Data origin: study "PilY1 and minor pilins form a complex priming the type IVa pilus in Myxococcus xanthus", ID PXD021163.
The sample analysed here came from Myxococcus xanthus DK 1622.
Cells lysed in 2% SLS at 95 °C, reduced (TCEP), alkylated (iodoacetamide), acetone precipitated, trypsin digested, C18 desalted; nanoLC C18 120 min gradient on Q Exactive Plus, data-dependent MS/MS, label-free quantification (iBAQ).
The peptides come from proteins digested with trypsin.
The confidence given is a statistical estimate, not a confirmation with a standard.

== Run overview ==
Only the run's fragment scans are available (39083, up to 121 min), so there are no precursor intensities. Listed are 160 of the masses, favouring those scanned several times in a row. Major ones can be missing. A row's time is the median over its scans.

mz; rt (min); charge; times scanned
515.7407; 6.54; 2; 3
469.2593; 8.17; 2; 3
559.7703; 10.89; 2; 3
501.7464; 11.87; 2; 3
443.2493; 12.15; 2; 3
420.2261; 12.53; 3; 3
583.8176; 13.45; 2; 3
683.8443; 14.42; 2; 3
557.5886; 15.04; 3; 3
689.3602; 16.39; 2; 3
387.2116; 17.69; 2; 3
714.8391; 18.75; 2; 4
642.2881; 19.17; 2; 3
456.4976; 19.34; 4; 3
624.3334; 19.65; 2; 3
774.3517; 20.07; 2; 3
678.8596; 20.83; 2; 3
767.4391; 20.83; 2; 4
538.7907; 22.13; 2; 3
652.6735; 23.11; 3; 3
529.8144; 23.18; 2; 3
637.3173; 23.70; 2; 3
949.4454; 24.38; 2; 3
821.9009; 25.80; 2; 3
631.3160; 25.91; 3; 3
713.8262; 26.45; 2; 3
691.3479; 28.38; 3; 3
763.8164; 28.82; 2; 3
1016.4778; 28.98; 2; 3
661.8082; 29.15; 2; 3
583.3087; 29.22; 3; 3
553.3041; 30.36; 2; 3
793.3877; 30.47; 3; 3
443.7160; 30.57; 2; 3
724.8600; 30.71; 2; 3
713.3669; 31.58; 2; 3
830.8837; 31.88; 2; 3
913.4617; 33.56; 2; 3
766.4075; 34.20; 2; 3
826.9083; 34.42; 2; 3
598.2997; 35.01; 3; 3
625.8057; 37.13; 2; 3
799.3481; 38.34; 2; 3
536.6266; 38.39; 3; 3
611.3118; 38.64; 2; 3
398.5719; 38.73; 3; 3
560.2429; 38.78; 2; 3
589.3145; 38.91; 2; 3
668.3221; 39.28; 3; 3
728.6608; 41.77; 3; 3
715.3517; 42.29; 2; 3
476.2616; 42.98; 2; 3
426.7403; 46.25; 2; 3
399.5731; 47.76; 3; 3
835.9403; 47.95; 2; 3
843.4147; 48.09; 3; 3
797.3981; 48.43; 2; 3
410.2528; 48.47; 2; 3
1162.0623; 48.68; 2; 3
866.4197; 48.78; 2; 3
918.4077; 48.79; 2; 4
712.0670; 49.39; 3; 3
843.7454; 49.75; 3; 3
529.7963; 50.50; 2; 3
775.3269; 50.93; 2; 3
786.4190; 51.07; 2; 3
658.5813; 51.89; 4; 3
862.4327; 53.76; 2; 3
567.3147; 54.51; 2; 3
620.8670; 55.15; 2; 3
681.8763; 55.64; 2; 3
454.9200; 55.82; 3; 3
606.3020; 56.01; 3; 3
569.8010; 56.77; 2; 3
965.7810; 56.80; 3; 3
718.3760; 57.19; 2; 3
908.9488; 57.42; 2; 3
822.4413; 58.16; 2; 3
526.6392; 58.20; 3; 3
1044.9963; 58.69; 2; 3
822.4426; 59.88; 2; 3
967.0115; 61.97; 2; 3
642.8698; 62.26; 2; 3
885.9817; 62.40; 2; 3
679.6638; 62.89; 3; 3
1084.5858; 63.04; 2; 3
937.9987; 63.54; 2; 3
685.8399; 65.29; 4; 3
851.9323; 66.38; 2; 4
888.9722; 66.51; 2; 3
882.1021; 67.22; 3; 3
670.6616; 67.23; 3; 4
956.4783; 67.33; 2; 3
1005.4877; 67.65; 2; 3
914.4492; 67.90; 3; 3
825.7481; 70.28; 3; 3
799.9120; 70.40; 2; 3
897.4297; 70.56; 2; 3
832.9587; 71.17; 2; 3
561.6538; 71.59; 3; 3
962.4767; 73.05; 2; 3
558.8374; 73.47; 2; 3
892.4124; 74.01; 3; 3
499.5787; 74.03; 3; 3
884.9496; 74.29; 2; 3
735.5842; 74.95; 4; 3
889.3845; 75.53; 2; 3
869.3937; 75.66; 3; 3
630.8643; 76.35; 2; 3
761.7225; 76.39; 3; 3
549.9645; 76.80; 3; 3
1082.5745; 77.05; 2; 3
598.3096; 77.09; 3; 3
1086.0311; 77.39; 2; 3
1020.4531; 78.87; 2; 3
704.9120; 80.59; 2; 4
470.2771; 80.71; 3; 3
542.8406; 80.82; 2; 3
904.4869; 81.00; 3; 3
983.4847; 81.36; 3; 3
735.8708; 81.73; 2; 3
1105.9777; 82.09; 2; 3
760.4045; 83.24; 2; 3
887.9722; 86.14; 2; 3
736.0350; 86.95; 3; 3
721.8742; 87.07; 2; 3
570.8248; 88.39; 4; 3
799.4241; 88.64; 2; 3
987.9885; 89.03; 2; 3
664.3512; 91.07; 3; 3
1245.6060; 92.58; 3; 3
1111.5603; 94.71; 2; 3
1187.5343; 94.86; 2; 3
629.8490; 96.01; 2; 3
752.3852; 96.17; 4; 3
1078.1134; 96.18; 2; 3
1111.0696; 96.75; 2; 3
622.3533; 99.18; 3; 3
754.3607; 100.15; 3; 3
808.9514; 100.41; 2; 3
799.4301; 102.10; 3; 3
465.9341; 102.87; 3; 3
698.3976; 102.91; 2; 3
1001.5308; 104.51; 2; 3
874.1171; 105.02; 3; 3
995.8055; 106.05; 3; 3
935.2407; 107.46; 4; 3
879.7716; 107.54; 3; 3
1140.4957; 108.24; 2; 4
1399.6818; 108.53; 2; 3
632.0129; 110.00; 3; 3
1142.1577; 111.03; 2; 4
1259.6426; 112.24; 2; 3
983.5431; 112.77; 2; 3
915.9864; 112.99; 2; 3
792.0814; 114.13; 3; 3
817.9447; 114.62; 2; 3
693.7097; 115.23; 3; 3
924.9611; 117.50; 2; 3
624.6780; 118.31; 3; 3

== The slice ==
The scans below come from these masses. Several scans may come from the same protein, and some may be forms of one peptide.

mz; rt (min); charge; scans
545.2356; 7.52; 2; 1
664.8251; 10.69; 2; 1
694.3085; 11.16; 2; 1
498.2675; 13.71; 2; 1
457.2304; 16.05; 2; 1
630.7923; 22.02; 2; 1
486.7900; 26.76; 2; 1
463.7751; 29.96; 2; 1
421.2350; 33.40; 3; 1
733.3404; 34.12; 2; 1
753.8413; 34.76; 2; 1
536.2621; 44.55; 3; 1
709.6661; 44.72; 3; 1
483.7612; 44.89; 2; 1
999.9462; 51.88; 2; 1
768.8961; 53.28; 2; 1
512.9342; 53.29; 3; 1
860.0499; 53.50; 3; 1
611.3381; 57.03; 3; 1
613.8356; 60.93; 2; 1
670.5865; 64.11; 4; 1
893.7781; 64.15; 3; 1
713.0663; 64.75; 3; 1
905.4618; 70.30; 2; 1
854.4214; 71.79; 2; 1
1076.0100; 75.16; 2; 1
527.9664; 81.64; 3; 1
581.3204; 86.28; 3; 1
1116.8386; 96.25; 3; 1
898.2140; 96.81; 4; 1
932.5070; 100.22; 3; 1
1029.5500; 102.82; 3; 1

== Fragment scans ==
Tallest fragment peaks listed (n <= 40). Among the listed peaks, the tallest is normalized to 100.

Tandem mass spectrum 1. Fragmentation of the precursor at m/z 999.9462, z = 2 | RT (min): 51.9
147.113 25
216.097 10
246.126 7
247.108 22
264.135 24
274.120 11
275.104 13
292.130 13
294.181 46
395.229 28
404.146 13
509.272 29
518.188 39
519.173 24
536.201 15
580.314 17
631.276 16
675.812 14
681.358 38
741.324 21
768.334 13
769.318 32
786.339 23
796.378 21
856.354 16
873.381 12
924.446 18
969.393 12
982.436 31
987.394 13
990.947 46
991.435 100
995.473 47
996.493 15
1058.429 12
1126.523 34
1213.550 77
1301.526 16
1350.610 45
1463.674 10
ID: QYEDLHSMAQDTANTFK
How sure: 99%
Fragment matches: y1 at 147.113; y2 at 294.181; y3 at 395.229; y4 at 509.272; y5 at 580.314; y6 at 681.358; y7 at 796.378; y8 at 924.446; y9 at 995.473; y10 at 1126.523; y11 at 1213.550; y12 at 1350.610; y12++ at 675.812; y13 at 1463.674; b2 at 292.130; b4 at 536.201; b6 at 786.339; b7 at 873.381; b2-H2O at 274.120; b2-NH3 at 275.104; b3-NH3 at 404.146; b4-H2O at 518.188; b4-NH3 at 519.173; b5-H2O at 631.276; b6-H2O at 768.334; b6-NH3 at 769.318; b7-NH3 at 856.354; b8-NH3 at 987.394; b9-NH3 at 1058.429; b11-NH3 at 1301.526; a2 at 264.135; precursor-H2O++ at 990.947; precursor-NH3++ at 991.435; int NT at 216.097

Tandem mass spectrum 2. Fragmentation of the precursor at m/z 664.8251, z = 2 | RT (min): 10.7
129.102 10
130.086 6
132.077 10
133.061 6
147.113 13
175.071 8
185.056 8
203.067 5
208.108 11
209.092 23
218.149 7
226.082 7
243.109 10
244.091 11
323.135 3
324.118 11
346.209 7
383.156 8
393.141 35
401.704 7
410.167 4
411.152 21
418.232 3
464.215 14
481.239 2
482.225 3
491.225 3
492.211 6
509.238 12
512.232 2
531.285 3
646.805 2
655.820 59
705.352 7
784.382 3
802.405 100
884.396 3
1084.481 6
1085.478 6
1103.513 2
ID: QPDSVPSSGQGAAK
How sure: 99%
Fragment matches: y1 at 147.113; y2 at 218.149; y4 at 346.209; y6 at 531.285; y8 at 705.352; y9 at 802.405; y9++ at 401.704; y1-H2O at 129.102; y1-NH3 at 130.086; b2-H2O at 208.108; b2-NH3 at 209.092; b3-H2O at 323.135; b3-NH3 at 324.118; b4-H2O at 410.167; b4-NH3 at 411.152; b5-H2O at 509.238; precursor-H2O++ at 655.820; int SS at 175.071; int DS-H2O at 185.056; int DS at 203.067; int GQG at 243.109

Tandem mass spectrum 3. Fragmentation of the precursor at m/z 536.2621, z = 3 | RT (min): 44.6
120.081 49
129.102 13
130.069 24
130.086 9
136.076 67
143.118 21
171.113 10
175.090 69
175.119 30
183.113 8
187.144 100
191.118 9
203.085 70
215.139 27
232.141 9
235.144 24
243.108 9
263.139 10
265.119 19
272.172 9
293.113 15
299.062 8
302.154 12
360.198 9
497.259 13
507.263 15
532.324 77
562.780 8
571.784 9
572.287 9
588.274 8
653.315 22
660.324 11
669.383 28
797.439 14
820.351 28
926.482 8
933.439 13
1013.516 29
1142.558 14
ID: MAVYESEQHPFLR
How sure: 99%
Fragment matches: y1 at 175.119; y4 at 532.324; y5 at 669.383; y6 at 797.439; y7 at 926.482; y8 at 1013.516; y8++ at 507.263; y9 at 1142.558; y9++ at 571.784; y10++ at 653.315; b2 at 203.085; b3 at 302.154; y9-H2O++ at 562.780; a2 at 175.090; int AV-CO at 143.118; int AV at 171.113; int VY-CO at 235.144; int VY at 263.139; int YE-CO at 265.119; int YE at 293.113; imm F at 120.081; imm Y at 136.076; y9++ iso1 at 572.287

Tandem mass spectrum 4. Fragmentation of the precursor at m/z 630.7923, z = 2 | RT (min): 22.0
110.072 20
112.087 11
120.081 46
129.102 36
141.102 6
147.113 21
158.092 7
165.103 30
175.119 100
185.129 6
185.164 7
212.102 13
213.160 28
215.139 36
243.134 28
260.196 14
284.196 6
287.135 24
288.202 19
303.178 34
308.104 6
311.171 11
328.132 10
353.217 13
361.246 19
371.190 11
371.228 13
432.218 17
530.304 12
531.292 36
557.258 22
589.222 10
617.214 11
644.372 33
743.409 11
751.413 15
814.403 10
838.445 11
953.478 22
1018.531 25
ID: FC(+57.02)DGHLVEQR
How sure: 99%
Fragment matches: y1 at 175.119; y2 at 303.178; y3 at 432.218; y4 at 531.292; y5 at 644.372; y7 at 838.445; y8 at 953.478; y9++ at 557.258; b2 at 308.104; b5 at 617.214; y1-NH3 at 158.092; a5 at 589.222; int LV-CO at 185.164; int LV at 213.160; imm H at 110.072; imm R-NH3 at 112.087; imm F at 120.081

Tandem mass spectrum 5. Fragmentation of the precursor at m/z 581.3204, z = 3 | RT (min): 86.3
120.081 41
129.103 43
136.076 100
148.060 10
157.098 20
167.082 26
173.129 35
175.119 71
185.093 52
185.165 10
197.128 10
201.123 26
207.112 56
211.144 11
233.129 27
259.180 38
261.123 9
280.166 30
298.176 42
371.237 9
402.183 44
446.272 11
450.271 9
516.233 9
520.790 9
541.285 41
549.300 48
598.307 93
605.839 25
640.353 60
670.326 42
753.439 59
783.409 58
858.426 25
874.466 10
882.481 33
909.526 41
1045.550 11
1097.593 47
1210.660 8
ID: YAPSILGMGVLGHALSR
How sure: 99%
Fragment matches: y1 at 175.119; y4 at 446.272; y6 at 640.353; y7 at 753.439; y9 at 909.526; y10++ at 520.790; y11 at 1097.593; y11++ at 549.300; y12 at 1210.660; y12++ at 605.839; a2 at 207.112; int PSI-H2O at 280.166; int PSI at 298.176; imm Y at 136.076

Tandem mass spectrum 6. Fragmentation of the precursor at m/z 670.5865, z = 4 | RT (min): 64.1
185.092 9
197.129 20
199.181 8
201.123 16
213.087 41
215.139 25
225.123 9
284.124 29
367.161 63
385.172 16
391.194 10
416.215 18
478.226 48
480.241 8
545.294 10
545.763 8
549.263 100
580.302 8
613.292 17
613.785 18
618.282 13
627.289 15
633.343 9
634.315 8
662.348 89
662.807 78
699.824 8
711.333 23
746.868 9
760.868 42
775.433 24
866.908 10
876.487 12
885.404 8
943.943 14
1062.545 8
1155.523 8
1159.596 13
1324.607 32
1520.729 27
ID: TVVAHWHGDSYAPVPDATLLASTDR
How sure: 99%
Fragment matches: y3 at 391.194; y4 at 478.226; y5 at 549.263; y6 at 662.348; y7 at 775.433; y8 at 876.487; y10 at 1062.545; y11 at 1159.596; y11++ at 580.302; b2 at 201.123; b7++ at 416.215; b11++ at 627.289; b12 at 1324.607; b12++ at 662.807; b13++ at 711.333; b14 at 1520.729; b14++ at 760.868; b16++ at 866.908; b11-H2O++ at 618.282; b18-H2O++ at 943.943; int PD-CO at 185.092; int PV at 197.129; int PD at 213.087; int TL at 215.139; int PDA at 284.124; int PDAT at 385.172

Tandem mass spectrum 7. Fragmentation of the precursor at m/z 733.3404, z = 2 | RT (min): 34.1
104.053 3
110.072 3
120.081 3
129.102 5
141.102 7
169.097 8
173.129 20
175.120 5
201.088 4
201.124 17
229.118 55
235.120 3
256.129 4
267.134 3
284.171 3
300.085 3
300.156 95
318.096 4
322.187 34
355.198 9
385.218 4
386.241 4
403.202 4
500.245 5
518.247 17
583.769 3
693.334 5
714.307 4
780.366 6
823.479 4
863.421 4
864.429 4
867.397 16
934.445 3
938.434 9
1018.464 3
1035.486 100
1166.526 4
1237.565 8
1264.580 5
ID: VEAMPASSGQADFR
How sure: 99%
Fragment matches: y1 at 175.120; y2 at 322.187; y6 at 693.334; y7 at 780.366; y8 at 867.397; y9 at 938.434; y10 at 1035.486; y10++ at 518.247; y11 at 1166.526; y11++ at 583.769; y12 at 1237.565; b2 at 229.118; b3 at 300.156; y10-NH3 at 1018.464; a2 at 201.124; int PA-CO at 141.102; int PA at 169.097; int EA at 201.088; int PAS at 256.129; imm M at 104.053; imm F at 120.081

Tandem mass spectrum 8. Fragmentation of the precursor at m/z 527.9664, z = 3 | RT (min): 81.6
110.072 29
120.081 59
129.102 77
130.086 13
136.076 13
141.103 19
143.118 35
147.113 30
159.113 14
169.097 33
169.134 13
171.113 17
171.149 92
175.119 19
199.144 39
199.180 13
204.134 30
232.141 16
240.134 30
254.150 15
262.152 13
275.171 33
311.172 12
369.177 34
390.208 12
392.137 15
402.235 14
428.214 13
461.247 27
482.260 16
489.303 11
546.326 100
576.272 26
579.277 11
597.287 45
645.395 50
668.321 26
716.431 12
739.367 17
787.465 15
ID: VVPAAELDAAVGTLAGK
How sure: 99%
Fragment matches: y1 at 147.113; y2 at 204.134; y3 at 275.171; y5 at 489.303; y6 at 546.326; y7 at 645.395; y8 at 716.431; y9 at 787.465; b2 at 199.144; y1-H2O at 129.102; y1-NH3 at 130.086; a2 at 171.149; int PAA at 240.134; int PAAE at 369.177; int PAAEL at 482.260; int PAAELD at 597.287

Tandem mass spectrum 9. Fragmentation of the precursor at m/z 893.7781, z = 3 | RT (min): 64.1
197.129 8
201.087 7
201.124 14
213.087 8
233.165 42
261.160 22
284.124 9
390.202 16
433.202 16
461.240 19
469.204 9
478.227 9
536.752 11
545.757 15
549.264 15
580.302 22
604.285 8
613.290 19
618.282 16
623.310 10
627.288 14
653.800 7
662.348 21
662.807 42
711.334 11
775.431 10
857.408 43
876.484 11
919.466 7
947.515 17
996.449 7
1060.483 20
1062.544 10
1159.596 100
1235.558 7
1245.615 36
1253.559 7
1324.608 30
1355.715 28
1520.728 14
Same neutral mass as scan 6, at another charge and at about the same time. Shared peaks include scan 6's y4, y5, y6, y7, y8, y10, y11 and y11++.
ID: TVVAHWHGDSYAPVPDATLLASTDR
How sure: 99%
Fragment matches: y4 at 478.227; y5 at 549.264; y6 at 662.348; y7 at 775.431; y8 at 876.484; y9 at 947.515; y10 at 1062.544; y11 at 1159.596; y11++ at 580.302; y13 at 1355.715; b2 at 201.124; b10++ at 545.757; b11++ at 627.288; b12 at 1324.608; b12++ at 662.807; b13++ at 711.334; b14 at 1520.728; b10-H2O++ at 536.752; b11-H2O at 1235.558; b11-H2O++ at 618.282; b12-H2O++ at 653.800; int PV at 197.129; int PD at 213.087; int PDA at 284.124

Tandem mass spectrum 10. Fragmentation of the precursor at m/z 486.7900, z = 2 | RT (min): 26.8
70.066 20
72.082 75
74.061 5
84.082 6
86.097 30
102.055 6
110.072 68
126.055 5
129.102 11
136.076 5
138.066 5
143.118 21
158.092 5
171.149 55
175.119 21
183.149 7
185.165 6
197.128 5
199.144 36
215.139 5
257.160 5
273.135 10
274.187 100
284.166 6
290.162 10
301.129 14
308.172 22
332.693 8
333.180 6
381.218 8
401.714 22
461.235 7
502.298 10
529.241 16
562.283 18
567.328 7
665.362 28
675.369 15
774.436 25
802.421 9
ID: VVVLTGAGEK
How sure: 99%
Fragment matches: y3 at 333.180; y5 at 461.235; y6 at 562.283; y7 at 675.369; y8 at 774.436; b2 at 199.144; y1-H2O at 129.102; y6-NH3++ at 273.135; a2 at 171.149; imm V at 72.082; imm T at 74.061; imm K-NH3 at 84.082; imm L/I at 86.097; imm E at 102.055
Probably co-isolated: AVHYLDVR, 2+, precursor 486.77. Ions: y1 at 175.119; y2 at 274.187; b3 at 308.172; y4 at 502.298; y5 at 665.362; y6 at 802.421

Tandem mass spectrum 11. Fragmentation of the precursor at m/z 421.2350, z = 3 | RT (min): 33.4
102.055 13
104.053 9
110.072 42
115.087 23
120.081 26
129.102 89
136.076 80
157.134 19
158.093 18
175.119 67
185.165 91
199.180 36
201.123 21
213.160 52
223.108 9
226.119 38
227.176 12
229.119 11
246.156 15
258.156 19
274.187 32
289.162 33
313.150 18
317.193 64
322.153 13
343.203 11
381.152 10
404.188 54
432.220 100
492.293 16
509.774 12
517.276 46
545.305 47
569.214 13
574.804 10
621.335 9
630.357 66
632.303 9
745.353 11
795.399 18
ID: IKPQSYLDAAR
How sure: 99%
Fragment matches: y1 at 175.119; y2 at 246.156; y3 at 317.193; y4 at 432.220; y5 at 545.305; y7 at 795.399; y10++ at 574.804; y1-NH3 at 158.093; int PQS at 313.150; imm Y at 136.076

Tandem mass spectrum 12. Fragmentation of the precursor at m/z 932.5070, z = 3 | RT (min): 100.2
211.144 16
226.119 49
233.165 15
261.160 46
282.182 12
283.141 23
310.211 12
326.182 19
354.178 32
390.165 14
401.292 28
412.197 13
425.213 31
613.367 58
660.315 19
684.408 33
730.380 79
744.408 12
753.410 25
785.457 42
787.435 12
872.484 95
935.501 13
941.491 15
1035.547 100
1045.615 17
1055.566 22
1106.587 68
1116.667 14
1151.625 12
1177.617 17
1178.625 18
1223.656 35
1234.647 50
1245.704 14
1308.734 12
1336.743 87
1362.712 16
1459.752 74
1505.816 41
ID: GKPIPQWTFPALPGAGAAYSTAPDLLR
How sure: 90%
Fragment matches: y3 at 401.292; y5 at 613.367; y6 at 684.408; y7 at 785.457; y8 at 872.484; y9 at 1035.547; y10 at 1106.587; y11 at 1177.617; y12 at 1234.647; y14 at 1362.712; y15 at 1459.752; y15++ at 730.380; b9 at 1055.566; b11 at 1223.656; b12 at 1336.743; y19-H2O++ at 935.501; int PI at 211.144; int PQ at 226.119; int PAL at 282.182; int PGAG at 283.141; int PGAGA at 354.178; int PQW at 412.197; int PGAGAA at 425.213; int PQWTF at 660.315; y11 iso1 at 1178.625

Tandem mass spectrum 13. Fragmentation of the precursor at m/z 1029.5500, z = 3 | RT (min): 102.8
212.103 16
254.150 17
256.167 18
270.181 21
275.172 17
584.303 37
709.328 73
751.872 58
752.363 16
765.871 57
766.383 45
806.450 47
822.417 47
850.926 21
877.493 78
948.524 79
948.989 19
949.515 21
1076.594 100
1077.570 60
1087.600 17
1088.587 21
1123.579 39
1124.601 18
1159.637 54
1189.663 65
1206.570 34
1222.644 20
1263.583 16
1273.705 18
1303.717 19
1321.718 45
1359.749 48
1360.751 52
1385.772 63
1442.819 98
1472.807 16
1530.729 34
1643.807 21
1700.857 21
ID: AVVFQHEEHEGPGLLGPVLQAAGFTLVNR at M+1
How sure: 90%
Fragment matches: y7 at 806.450; y8 at 877.493; y9 at 948.524; y10 at 1076.594; y11 at 1189.663; y13 at 1385.772; y14 at 1442.819; b3 at 270.181; b10 at 1206.570; b11 at 1263.583; b13++ at 709.328; b14 at 1530.729; b14++ at 765.871; b15 at 1643.807; b15++ at 822.417; b16 at 1700.857; b16++ at 850.926; b18++ at 948.989; int GPG at 212.103; int GPV at 254.150

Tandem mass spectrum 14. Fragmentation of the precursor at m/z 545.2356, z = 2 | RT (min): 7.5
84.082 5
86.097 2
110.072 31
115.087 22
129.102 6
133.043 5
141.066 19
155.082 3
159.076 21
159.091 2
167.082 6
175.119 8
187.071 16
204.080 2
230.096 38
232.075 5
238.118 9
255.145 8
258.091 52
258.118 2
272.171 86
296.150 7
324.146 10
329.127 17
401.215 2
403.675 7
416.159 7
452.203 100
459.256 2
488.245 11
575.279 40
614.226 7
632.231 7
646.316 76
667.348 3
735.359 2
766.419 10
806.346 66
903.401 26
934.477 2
ID: ADPC(+57.02)ASSEPR
How sure: 99%
Fragment matches: y1 at 175.119; y2 at 272.171; y3 at 401.215; y4 at 488.245; y5 at 575.279; y6 at 646.316; y7 at 806.346; y7++ at 403.675; y8 at 903.401; y8++ at 452.203; b2 at 187.071; y2-NH3 at 255.145; a2 at 159.076; int C(+57.02)A-CO at 204.080; int PC(+57.02)-CO at 230.096; int C(+57.02)A at 232.075; int PC(+57.02) at 258.091; int PC(+57.02)A at 329.127; int PC(+57.02)AS at 416.159; int PC(+57.02)ASSE at 632.231; imm C(cam) at 133.043

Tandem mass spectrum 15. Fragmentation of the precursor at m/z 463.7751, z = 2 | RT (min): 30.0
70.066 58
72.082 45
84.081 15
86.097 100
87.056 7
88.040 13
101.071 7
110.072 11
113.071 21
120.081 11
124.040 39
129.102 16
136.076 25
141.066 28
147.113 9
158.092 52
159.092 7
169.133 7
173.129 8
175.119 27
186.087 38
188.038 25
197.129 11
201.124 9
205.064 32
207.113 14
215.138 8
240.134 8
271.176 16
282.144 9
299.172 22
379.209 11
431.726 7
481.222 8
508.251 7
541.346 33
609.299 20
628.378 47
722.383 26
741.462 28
ID: NALSPAVVR
How sure: 99%
Fragment matches: y1 at 175.119; y5 at 541.346; y5++ at 271.176; y6 at 628.378; y7 at 741.462; b2 at 186.087; b3 at 299.172; b3-NH3 at 282.144; a1 at 87.056; a2 at 158.092; int LS-CO at 173.129; int LS at 201.124; imm P at 70.066; imm V at 72.082; imm L/I at 86.097

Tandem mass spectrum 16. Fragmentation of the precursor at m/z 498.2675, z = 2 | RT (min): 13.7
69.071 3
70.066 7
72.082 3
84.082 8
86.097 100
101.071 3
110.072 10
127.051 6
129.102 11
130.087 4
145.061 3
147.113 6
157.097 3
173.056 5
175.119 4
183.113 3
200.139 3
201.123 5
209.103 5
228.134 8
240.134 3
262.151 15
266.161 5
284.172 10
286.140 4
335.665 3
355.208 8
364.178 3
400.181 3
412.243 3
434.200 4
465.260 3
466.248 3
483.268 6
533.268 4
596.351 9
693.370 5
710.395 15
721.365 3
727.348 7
ID: GDINIQAHK
How sure: 99%
Fragment matches: y1 at 147.113; y2 at 284.172; y3 at 355.208; y4 at 483.268; y5 at 596.351; y6 at 710.395; y7++ at 412.243; b2 at 173.056; b3 at 286.140; b4 at 400.181; y1-H2O at 129.102; y1-NH3 at 130.087; y2-H2O at 266.161; y4-H2O at 465.260; y6-NH3 at 693.370; a2 at 145.061; int IN-CO at 200.139; int AH at 209.103; int IN at 228.134; imm K-NH3 at 84.082; imm L/I at 86.097; imm Q at 101.071; imm H at 110.072

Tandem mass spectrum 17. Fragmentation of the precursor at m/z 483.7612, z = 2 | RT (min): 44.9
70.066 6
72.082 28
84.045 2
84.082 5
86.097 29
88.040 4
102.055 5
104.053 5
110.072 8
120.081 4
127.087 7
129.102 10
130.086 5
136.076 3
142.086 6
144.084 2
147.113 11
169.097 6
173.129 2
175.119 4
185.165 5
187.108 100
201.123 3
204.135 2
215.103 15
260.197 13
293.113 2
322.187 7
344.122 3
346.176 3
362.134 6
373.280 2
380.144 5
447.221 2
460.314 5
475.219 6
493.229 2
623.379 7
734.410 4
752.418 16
ID: DVEYSIIK
How sure: 99%
Fragment matches: y1 at 147.113; y2 at 260.197; y3 at 373.280; y4 at 460.314; y5 at 623.379; y6 at 752.418; b2 at 215.103; y1-H2O at 129.102; y1-NH3 at 130.086; y6-H2O at 734.410; a1 at 88.040; a2 at 187.108; int SI-CO at 173.129; int SI at 201.123; int EY at 293.113; int EYS-H2O at 362.134; int EYS at 380.144; int EYSI at 493.229; imm V at 72.082; imm E-H2O at 84.045; imm K-NH3 at 84.082; imm L/I at 86.097; imm E at 102.055; imm Y at 136.076

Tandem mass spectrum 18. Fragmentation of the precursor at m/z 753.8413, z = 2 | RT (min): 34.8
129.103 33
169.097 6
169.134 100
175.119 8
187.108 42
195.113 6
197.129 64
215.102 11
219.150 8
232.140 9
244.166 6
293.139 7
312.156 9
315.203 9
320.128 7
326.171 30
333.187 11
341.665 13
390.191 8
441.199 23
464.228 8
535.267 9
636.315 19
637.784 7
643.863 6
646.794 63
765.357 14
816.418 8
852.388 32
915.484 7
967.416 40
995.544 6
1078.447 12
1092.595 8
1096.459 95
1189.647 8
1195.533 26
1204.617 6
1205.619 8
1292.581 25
ID: DVPVEDSETAMTGR
How sure: 99%
Fragment matches: y1 at 175.119; y2 at 232.140; y3 at 333.187; y4 at 464.228; y5 at 535.267; y6 at 636.315; y7 at 765.357; y8 at 852.388; y9 at 967.416; y10 at 1096.459; y11 at 1195.533; y12 at 1292.581; y12++ at 646.794; b2 at 215.102; b3 at 312.156; y10-H2O at 1078.447; y12-H2O++ at 637.784; a2 at 187.108; int VP-CO at 169.134; int VP at 197.129; int PVE at 326.171; int PVED at 441.199

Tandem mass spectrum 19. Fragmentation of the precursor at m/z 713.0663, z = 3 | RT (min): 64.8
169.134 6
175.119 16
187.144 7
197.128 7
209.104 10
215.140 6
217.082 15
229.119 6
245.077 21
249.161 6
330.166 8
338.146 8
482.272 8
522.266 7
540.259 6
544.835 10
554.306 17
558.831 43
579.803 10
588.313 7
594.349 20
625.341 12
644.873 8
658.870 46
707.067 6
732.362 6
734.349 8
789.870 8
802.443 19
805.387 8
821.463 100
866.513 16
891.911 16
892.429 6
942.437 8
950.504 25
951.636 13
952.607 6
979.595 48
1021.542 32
ID: RPLDTLLGLHAEPVAPGAGPR
How sure: 90%
Fragment matches: y1 at 175.119; y6 at 554.306; y7 at 625.341; y9 at 821.463; y10 at 950.504; y11 at 1021.542; y12++ at 579.803; b4 at 482.272; b8 at 866.513; b9 at 979.595; b10++ at 558.831; b11++ at 594.349; b12++ at 658.870; precursor-H2O+++ at 707.067; int PV-CO at 169.134; int TL-CO at 187.144; int PV at 197.128; int HA at 209.104; int TL at 215.140; int DT at 217.082; int LD at 229.119; int LDT at 330.166; int HAE at 338.146

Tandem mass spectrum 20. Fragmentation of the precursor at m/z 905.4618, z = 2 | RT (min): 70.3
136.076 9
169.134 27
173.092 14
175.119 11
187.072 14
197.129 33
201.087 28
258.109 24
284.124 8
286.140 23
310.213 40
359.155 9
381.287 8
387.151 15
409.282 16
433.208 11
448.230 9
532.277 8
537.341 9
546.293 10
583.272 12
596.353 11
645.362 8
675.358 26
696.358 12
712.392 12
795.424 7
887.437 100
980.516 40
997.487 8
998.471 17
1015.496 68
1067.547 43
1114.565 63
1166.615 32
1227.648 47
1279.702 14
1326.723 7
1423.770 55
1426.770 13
ID: AEGEPVLVQPDNLSWR
How sure: 99%
Fragment matches: y1 at 175.119; y3 at 448.230; y5 at 675.358; y7 at 887.437; y8 at 1015.496; y9 at 1114.565; y10 at 1227.648; y11 at 1326.723; y12 at 1423.770; y12++ at 712.392; b2 at 201.087; b3 at 258.109; b4 at 387.151; b6 at 583.272; b7 at 696.358; b8 at 795.424; y8-H2O at 997.487; y8-NH3 at 998.471; a2 at 173.092; a4 at 359.155; int PV-CO at 169.134; int EG at 187.072; int PV at 197.129; int GEP at 284.124; int PVL at 310.213; int PVLV at 409.282; int PVLVQ at 537.341
Probably co-isolated: VDAVFIVSPAESPPVQR, 2+, precursor 905.99. Ions: b3 at 286.140; b5 at 532.277; y5 at 596.353; b6 at 645.362; y9 at 980.516; y10 at 1067.547; y11 at 1166.615; y12 at 1279.702; y13 at 1426.770

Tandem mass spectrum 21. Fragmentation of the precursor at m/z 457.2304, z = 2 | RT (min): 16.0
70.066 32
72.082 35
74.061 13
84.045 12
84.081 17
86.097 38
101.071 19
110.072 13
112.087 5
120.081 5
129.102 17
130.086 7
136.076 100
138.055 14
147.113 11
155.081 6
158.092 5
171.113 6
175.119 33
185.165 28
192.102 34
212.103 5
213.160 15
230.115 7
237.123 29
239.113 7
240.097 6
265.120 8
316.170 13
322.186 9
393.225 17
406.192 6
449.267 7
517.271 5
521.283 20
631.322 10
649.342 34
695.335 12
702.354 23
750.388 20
ID: YTQQAFR
How sure: 99%
Fragment matches: y1 at 175.119; y2 at 322.186; y3 at 393.225; y4 at 521.283; y5 at 649.342; y6 at 750.388; b2 at 265.120; y1-NH3 at 158.092; a2 at 237.123; imm T at 74.061; imm Q-NH3 at 84.045; imm Q at 101.071; imm R-NH3 at 112.087; imm F at 120.081; imm Y at 136.076

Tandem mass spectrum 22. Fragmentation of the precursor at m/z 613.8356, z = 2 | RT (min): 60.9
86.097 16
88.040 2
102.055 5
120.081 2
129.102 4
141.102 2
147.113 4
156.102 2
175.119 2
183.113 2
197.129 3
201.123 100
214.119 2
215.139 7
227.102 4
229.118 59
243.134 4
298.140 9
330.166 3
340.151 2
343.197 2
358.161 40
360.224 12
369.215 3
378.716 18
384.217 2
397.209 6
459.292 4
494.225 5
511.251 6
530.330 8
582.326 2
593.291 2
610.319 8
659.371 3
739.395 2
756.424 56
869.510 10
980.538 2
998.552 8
ID: DIELPEAVNVK
How sure: 99%
Fragment matches: y1 at 147.113; y3 at 360.224; y4 at 459.292; y5 at 530.330; y6 at 659.371; y7 at 756.424; y7++ at 378.716; y8 at 869.510; y9 at 998.552; b2 at 229.118; b3 at 358.161; y1-H2O at 129.102; y3-NH3 at 343.197; y7-NH3 at 739.395; y9-H2O at 980.538; b3-H2O at 340.151; a1 at 88.040; a2 at 201.123; a3 at 330.166; int VN at 214.119; int IE-CO at 215.139; int PE at 227.102; int IE at 243.134; int PEA at 298.140; int PEAV at 397.209; int PEAVN at 511.251; int PEAVNV at 610.319; imm L/I at 86.097; imm E at 102.055

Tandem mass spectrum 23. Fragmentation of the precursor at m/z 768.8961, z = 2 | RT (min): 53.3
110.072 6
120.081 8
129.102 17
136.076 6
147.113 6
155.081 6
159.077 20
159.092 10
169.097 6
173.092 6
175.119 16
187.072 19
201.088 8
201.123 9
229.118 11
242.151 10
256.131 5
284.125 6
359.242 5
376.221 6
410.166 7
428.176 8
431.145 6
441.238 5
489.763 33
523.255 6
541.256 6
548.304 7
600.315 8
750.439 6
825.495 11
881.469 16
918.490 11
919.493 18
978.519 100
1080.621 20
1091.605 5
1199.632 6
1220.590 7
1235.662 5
ID: EATGSLPPIMEVHR
How sure: 90%
Fragment matches: y1 at 175.119; y7 at 881.469; y7++ at 441.238; y8 at 978.519; y8++ at 489.763; y9 at 1091.605; y11 at 1235.662; b2 at 201.088; b3-H2O at 284.125; b5-H2O at 428.176; a2 at 173.092; int TG at 159.077; int SL at 201.123; int EV at 229.118; imm H at 110.072

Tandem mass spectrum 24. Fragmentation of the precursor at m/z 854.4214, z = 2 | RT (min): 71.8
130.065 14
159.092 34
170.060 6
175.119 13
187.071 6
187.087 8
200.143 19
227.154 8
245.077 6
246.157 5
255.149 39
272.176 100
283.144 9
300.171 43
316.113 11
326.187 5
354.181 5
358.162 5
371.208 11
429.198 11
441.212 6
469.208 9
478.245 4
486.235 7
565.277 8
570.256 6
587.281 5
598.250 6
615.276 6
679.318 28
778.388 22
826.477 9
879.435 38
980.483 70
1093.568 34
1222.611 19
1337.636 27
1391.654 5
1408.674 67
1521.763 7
ID: WLADELTTVNSTMAR
How sure: 99%
Fragment matches: y1 at 175.119; y2 at 246.157; y4 at 478.245; y5 at 565.277; y6 at 679.318; y7 at 778.388; y8 at 879.435; y9 at 980.483; y10 at 1093.568; y11 at 1222.611; y12 at 1337.636; y13 at 1408.674; y14 at 1521.763; b2 at 300.171; b3 at 371.208; b4 at 486.235; b5 at 615.276; y13-NH3 at 1391.654; a2 at 272.176; a5 at 587.281; int AD at 187.071; int DE at 245.077; int ADE at 316.113; int DEL at 358.162; int LADE at 429.198; imm W at 159.092

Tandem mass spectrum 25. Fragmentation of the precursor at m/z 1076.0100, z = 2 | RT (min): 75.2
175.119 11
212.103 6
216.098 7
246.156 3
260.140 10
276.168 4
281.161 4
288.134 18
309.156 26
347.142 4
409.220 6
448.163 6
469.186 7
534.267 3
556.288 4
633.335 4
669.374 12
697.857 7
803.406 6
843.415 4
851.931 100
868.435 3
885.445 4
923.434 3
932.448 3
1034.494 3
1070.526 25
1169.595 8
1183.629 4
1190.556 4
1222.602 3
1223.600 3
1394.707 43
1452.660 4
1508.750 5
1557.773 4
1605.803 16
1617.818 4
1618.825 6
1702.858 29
ID: TWC(+57.02)PPNPQVGQTDLFYAR at M+1
How sure: 99%
Fragment matches: y1 at 175.119; y2 at 246.156; y3 at 409.220; y4 at 556.288; y5 at 669.374; y7 at 885.445; y9 at 1070.526; y10 at 1169.595; y12 at 1394.707; y12++ at 697.857; y13 at 1508.750; y14 at 1605.803; y14++ at 803.406; y15 at 1702.858; y15++ at 851.931; b2 at 288.134; b3 at 448.163; y15-NH3++ at 843.415; y16-NH3++ at 923.434; a2 at 260.140; int PN at 212.103; int PPN at 309.156; int C(+57.02)PPN at 469.186; int PPNPQ at 534.267; int PPNPQV at 633.335

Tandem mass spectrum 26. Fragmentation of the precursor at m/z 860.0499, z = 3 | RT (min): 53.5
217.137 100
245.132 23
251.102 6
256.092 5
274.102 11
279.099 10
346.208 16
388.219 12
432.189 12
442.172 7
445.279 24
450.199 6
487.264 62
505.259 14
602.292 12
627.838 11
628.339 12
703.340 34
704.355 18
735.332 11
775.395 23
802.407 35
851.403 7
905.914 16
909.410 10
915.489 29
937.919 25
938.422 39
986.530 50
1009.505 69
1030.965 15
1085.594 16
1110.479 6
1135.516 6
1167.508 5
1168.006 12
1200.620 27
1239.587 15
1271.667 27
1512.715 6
ID: no peptide assigned

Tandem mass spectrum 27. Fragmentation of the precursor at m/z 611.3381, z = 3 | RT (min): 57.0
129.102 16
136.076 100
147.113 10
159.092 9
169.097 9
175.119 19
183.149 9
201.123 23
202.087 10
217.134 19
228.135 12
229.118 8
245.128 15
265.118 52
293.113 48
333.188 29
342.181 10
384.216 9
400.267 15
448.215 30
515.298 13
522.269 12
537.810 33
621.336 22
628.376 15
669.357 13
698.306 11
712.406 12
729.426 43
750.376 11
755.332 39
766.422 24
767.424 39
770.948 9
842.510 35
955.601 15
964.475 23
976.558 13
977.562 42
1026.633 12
ID: YEVQGTQALLTIDRPK
How sure: 99%
Fragment matches: y1 at 147.113; y3 at 400.267; y4 at 515.298; y5 at 628.376; y6 at 729.426; y7 at 842.510; y8 at 955.601; y9 at 1026.633; b2 at 293.113; y1-H2O at 129.102; y6-NH3 at 712.406; a2 at 265.118; int EV-CO at 201.123; int VQ at 228.135; int EV at 229.118; imm Y at 136.076

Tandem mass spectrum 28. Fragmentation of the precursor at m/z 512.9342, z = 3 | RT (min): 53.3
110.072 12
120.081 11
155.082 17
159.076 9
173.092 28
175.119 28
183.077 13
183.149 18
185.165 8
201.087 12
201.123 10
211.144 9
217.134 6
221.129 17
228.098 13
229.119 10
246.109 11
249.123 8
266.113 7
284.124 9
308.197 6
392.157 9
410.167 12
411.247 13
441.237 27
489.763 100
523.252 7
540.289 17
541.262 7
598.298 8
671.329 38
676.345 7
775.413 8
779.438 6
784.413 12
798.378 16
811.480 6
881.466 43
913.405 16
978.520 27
Same neutral mass as scan 23, at another charge and at about the same time. Recurring here: scan 23's b2, y1, y7, y7++, y8 and y8++.
ID: EATGSLPPIMEVHR
How sure: 99%
Fragment matches: y1 at 175.119; y3 at 411.247; y4 at 540.289; y5 at 671.329; y6 at 784.413; y7 at 881.466; y7++ at 441.237; y8 at 978.520; y8++ at 489.763; b2 at 201.087; b2-H2O at 183.077; b3-H2O at 284.124; b6-H2O at 541.262; a2 at 173.092; int TG at 159.076; int LP-CO at 183.149; int SL at 201.123; int LP at 211.144; int TGS-H2O at 228.098; int EV at 229.119; int TGS at 246.109; int LPP at 308.197; imm H at 110.072

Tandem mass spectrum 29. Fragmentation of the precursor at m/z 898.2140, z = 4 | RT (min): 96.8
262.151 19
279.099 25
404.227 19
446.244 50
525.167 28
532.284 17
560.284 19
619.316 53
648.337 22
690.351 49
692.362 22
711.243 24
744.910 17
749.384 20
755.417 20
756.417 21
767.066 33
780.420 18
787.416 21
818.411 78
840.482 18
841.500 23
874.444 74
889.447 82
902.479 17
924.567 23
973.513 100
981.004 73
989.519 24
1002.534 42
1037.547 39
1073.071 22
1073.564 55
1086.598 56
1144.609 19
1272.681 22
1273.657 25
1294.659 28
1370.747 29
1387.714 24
ID: AGARPGRPLGDAQQIAQDSAIATAEAALAQASQAASR
How sure: 90%
Fragment matches: y2 at 262.151; y4 at 404.227; y5 at 532.284; y6 at 619.316; y7 at 690.351; y8 at 818.411; y9 at 889.447; y10 at 1002.534; y11 at 1073.564; y12 at 1144.609; y13 at 1273.657; b15++ at 744.910; b16++ at 780.420; b20++ at 981.004; b21++ at 1037.547; b22++ at 1073.071; b23+++ at 749.384; b27++ at 1294.659
Probably co-isolated: YDMDWIVSNLNPAMK, 2+, precursor 898.92. Ions: b2 at 279.099; y4 at 446.244; b4 at 525.167; y5 at 560.284; b5 at 711.243; y7 at 787.416; y8 at 874.444; y9 at 973.513; y10 at 1086.598; y11 at 1272.681

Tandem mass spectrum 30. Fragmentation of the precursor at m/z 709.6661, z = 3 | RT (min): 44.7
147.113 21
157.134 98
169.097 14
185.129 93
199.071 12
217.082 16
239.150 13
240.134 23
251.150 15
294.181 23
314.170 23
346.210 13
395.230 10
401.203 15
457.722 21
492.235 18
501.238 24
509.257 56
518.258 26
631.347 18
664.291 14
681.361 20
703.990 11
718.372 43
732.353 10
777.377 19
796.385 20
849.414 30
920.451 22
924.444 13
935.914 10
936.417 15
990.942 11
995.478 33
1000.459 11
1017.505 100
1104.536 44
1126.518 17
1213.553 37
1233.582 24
Against scan 1, the neutral mass is about 128.10 Da heavier. Recurring here: scan 1's y2, y3, y6, y7, y8, y9, y10 and y11. Shifted by that mass: scan 1's b4 to 664.291 (b5 here).
ID: KQYEDLHSMAQDTANTFK
How sure: 99%
Fragment matches: y1 at 147.113; y2 at 294.181; y3 at 395.230; y6 at 681.361; y7 at 796.385; y8 at 924.444; y9 at 995.478; y10 at 1126.518; y11 at 1213.553; y13++ at 732.353; y16++ at 935.914; b5 at 664.291; b6 at 777.377; b7++ at 457.722; b8++ at 501.238; b17++ at 990.942; b2-H2O at 239.150; b2-NH3 at 240.134; b8-H2O++ at 492.235; precursor-NH3+++ at 703.990; y16++ iso1 at 936.417
Probably co-isolated: ALESPAMSLGDAQK, 2+, precursor 709.35. Ions: b2 at 185.129; b3 at 314.170; y3 at 346.210; b4 at 401.203; y5 at 518.258; y7 at 718.372; y8 at 849.414; y9 at 920.451; y10 at 1017.505; y11 at 1104.536; y12 at 1233.582

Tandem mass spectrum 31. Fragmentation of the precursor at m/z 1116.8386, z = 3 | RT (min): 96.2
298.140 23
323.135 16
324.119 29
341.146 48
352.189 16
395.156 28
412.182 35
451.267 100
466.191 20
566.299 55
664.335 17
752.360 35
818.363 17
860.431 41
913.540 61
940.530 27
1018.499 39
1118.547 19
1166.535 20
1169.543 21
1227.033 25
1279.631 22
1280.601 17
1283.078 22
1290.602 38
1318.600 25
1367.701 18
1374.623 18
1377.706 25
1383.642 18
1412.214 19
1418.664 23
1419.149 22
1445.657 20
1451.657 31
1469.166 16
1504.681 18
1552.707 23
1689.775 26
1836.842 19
ID: none found

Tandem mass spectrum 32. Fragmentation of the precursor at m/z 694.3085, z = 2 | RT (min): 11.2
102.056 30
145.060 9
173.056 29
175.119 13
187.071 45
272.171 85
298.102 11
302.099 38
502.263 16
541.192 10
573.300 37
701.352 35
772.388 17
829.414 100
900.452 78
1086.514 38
ID: DGEGEAGAQATEPR
How sure: 99%
Fragment matches: y1 at 175.119; y2 at 272.171; y4 at 502.263; y5 at 573.300; y6 at 701.352; y7 at 772.388; y8 at 829.414; y9 at 900.452; y11 at 1086.514; b2 at 173.056; b3 at 302.099; b6-H2O at 541.192; a2 at 145.060; int GE at 187.071; imm E at 102.056

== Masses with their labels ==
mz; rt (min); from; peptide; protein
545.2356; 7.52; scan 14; ADPC(+57.02)ASSEPR; Lipoprotein (Q1D038)
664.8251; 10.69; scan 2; QPDSVPSSGQGAAK; Lipoprotein (Q1D038)
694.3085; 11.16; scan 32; DGEGEAGAQATEPR; DnaJ domain protein (Q1D726)
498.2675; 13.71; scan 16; GDINIQAHK; aglS
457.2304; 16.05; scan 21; YTQQAFR; Class I glutamine amidotransferase family protein (Q1D5R6)
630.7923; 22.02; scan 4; FC(+57.02)DGHLVEQR; Lipoprotein (Q1D038)
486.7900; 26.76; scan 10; VVVLTGAGEK; Enoyl-CoA hydratase/isomerase family protein (Q1D8U4)
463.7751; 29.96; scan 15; NALSPAVVR; Enoyl-CoA hydratase/isomerase family protein (Q1D8U4)
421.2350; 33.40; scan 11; IKPQSYLDAAR; Lipoprotein (Q1D038)
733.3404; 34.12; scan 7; VEAMPASSGQADFR; DnaJ domain protein (Q1D726)
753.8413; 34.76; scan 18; DVPVEDSETAMTGR; DnaJ domain protein (Q1D726)
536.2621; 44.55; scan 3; MAVYESEQHPFLR; Class I glutamine amidotransferase family protein (Q1D5R6)
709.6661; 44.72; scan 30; KQYEDLHSMAQDTANTFK; aglS
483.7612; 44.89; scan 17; DVEYSIIK; aglS
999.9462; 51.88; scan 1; QYEDLHSMAQDTANTFK; aglS
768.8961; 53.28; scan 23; EATGSLPPIMEVHR; Lipoprotein (Q1D038)
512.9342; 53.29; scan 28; EATGSLPPIMEVHR; Lipoprotein (Q1D038)
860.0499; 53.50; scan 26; unassigned; -
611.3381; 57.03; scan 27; YEVQGTQALLTIDRPK; Enoyl-CoA hydratase/isomerase family protein (Q1D8U4)
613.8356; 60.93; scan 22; DIELPEAVNVK; aglS
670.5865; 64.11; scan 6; TVVAHWHGDSYAPVPDATLLASTDR; Class I glutamine amidotransferase family protein (Q1D5R6)
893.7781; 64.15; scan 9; TVVAHWHGDSYAPVPDATLLASTDR; Class I glutamine amidotransferase family protein (Q1D5R6)
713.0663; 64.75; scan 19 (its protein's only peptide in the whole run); RPLDTLLGLHAEPVAPGAGPR; Rieske domain-containing protein (Q1CWA3) (rests on one peptide)
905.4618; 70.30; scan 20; AEGEPVLVQPDNLSWR; Lipoprotein (Q1D038)
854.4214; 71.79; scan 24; WLADELTTVNSTMAR; Lipoprotein (Q1D038)
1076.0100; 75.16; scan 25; TWC(+57.02)PPNPQVGQTDLFYAR at M+1; Lipoprotein (Q1D038)
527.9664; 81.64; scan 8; VVPAAELDAAVGTLAGK; Enoyl-CoA hydratase/isomerase family protein (Q1D8U4)
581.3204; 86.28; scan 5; YAPSILGMGVLGHALSR; Beta-lactamase (Q1D111)
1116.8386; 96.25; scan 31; unassigned; -
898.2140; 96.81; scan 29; AGARPGRPLGDAQQIAQDSAIATAEAALAQASQAASR; DnaJ domain protein (Q1D726)
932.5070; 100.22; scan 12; GKPIPQWTFPALPGAGAAYSTAPDLLR; Beta-lactamase (Q1D111)
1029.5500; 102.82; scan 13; AVVFQHEEHEGPGLLGPVLQAAGFTLVNR at M+1; Class I glutamine amidotransferase family protein (Q1D5R6)

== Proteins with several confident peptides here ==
- Scans 1, 16, 17, 22 and 30: 5 peptides of Adventurous gliding motility protein AglS (aglS, Q1CX96). These scans cover residues 66-76 and 124-158 of its 194 residues.
- Scans 2, 4, 11, 14, 20, 23, 24, 25 and 28: 8 peptides of Lipoprotein (MXAN_5848, Q1D038). These scans cover residues 55-79, 104-117, 185-202, 213-238, 243-253 and 263-276 of its 287 residues.
- Scans 3, 6, 9, 13 and 21: 4 peptides of Class I glutamine amidotransferase family protein (MXAN_3825, Q1D5R6). These scans cover residues 3-31, 52-64 and 131-162 of its 233 residues.
- Scans 5 and 12: 2 peptides of Beta-lactamase (MXAN_5519, Q1D111). These scans cover residues 214-230 and 273-299 of its 405 residues.
- Scans 7, 18, 29 and 32: 4 peptides of DnaJ domain protein (MXAN_3349, Q1D726). These scans cover residues 143-184 and 446-482 of its 579 residues.
- Scans 8, 10, 15 and 27: 4 peptides of Enoyl-CoA hydratase/isomerase family protein (MXAN_2712, Q1D8U4). These scans cover residues 8-23, 26-34, 51-60 and 182-198 of its 260 residues.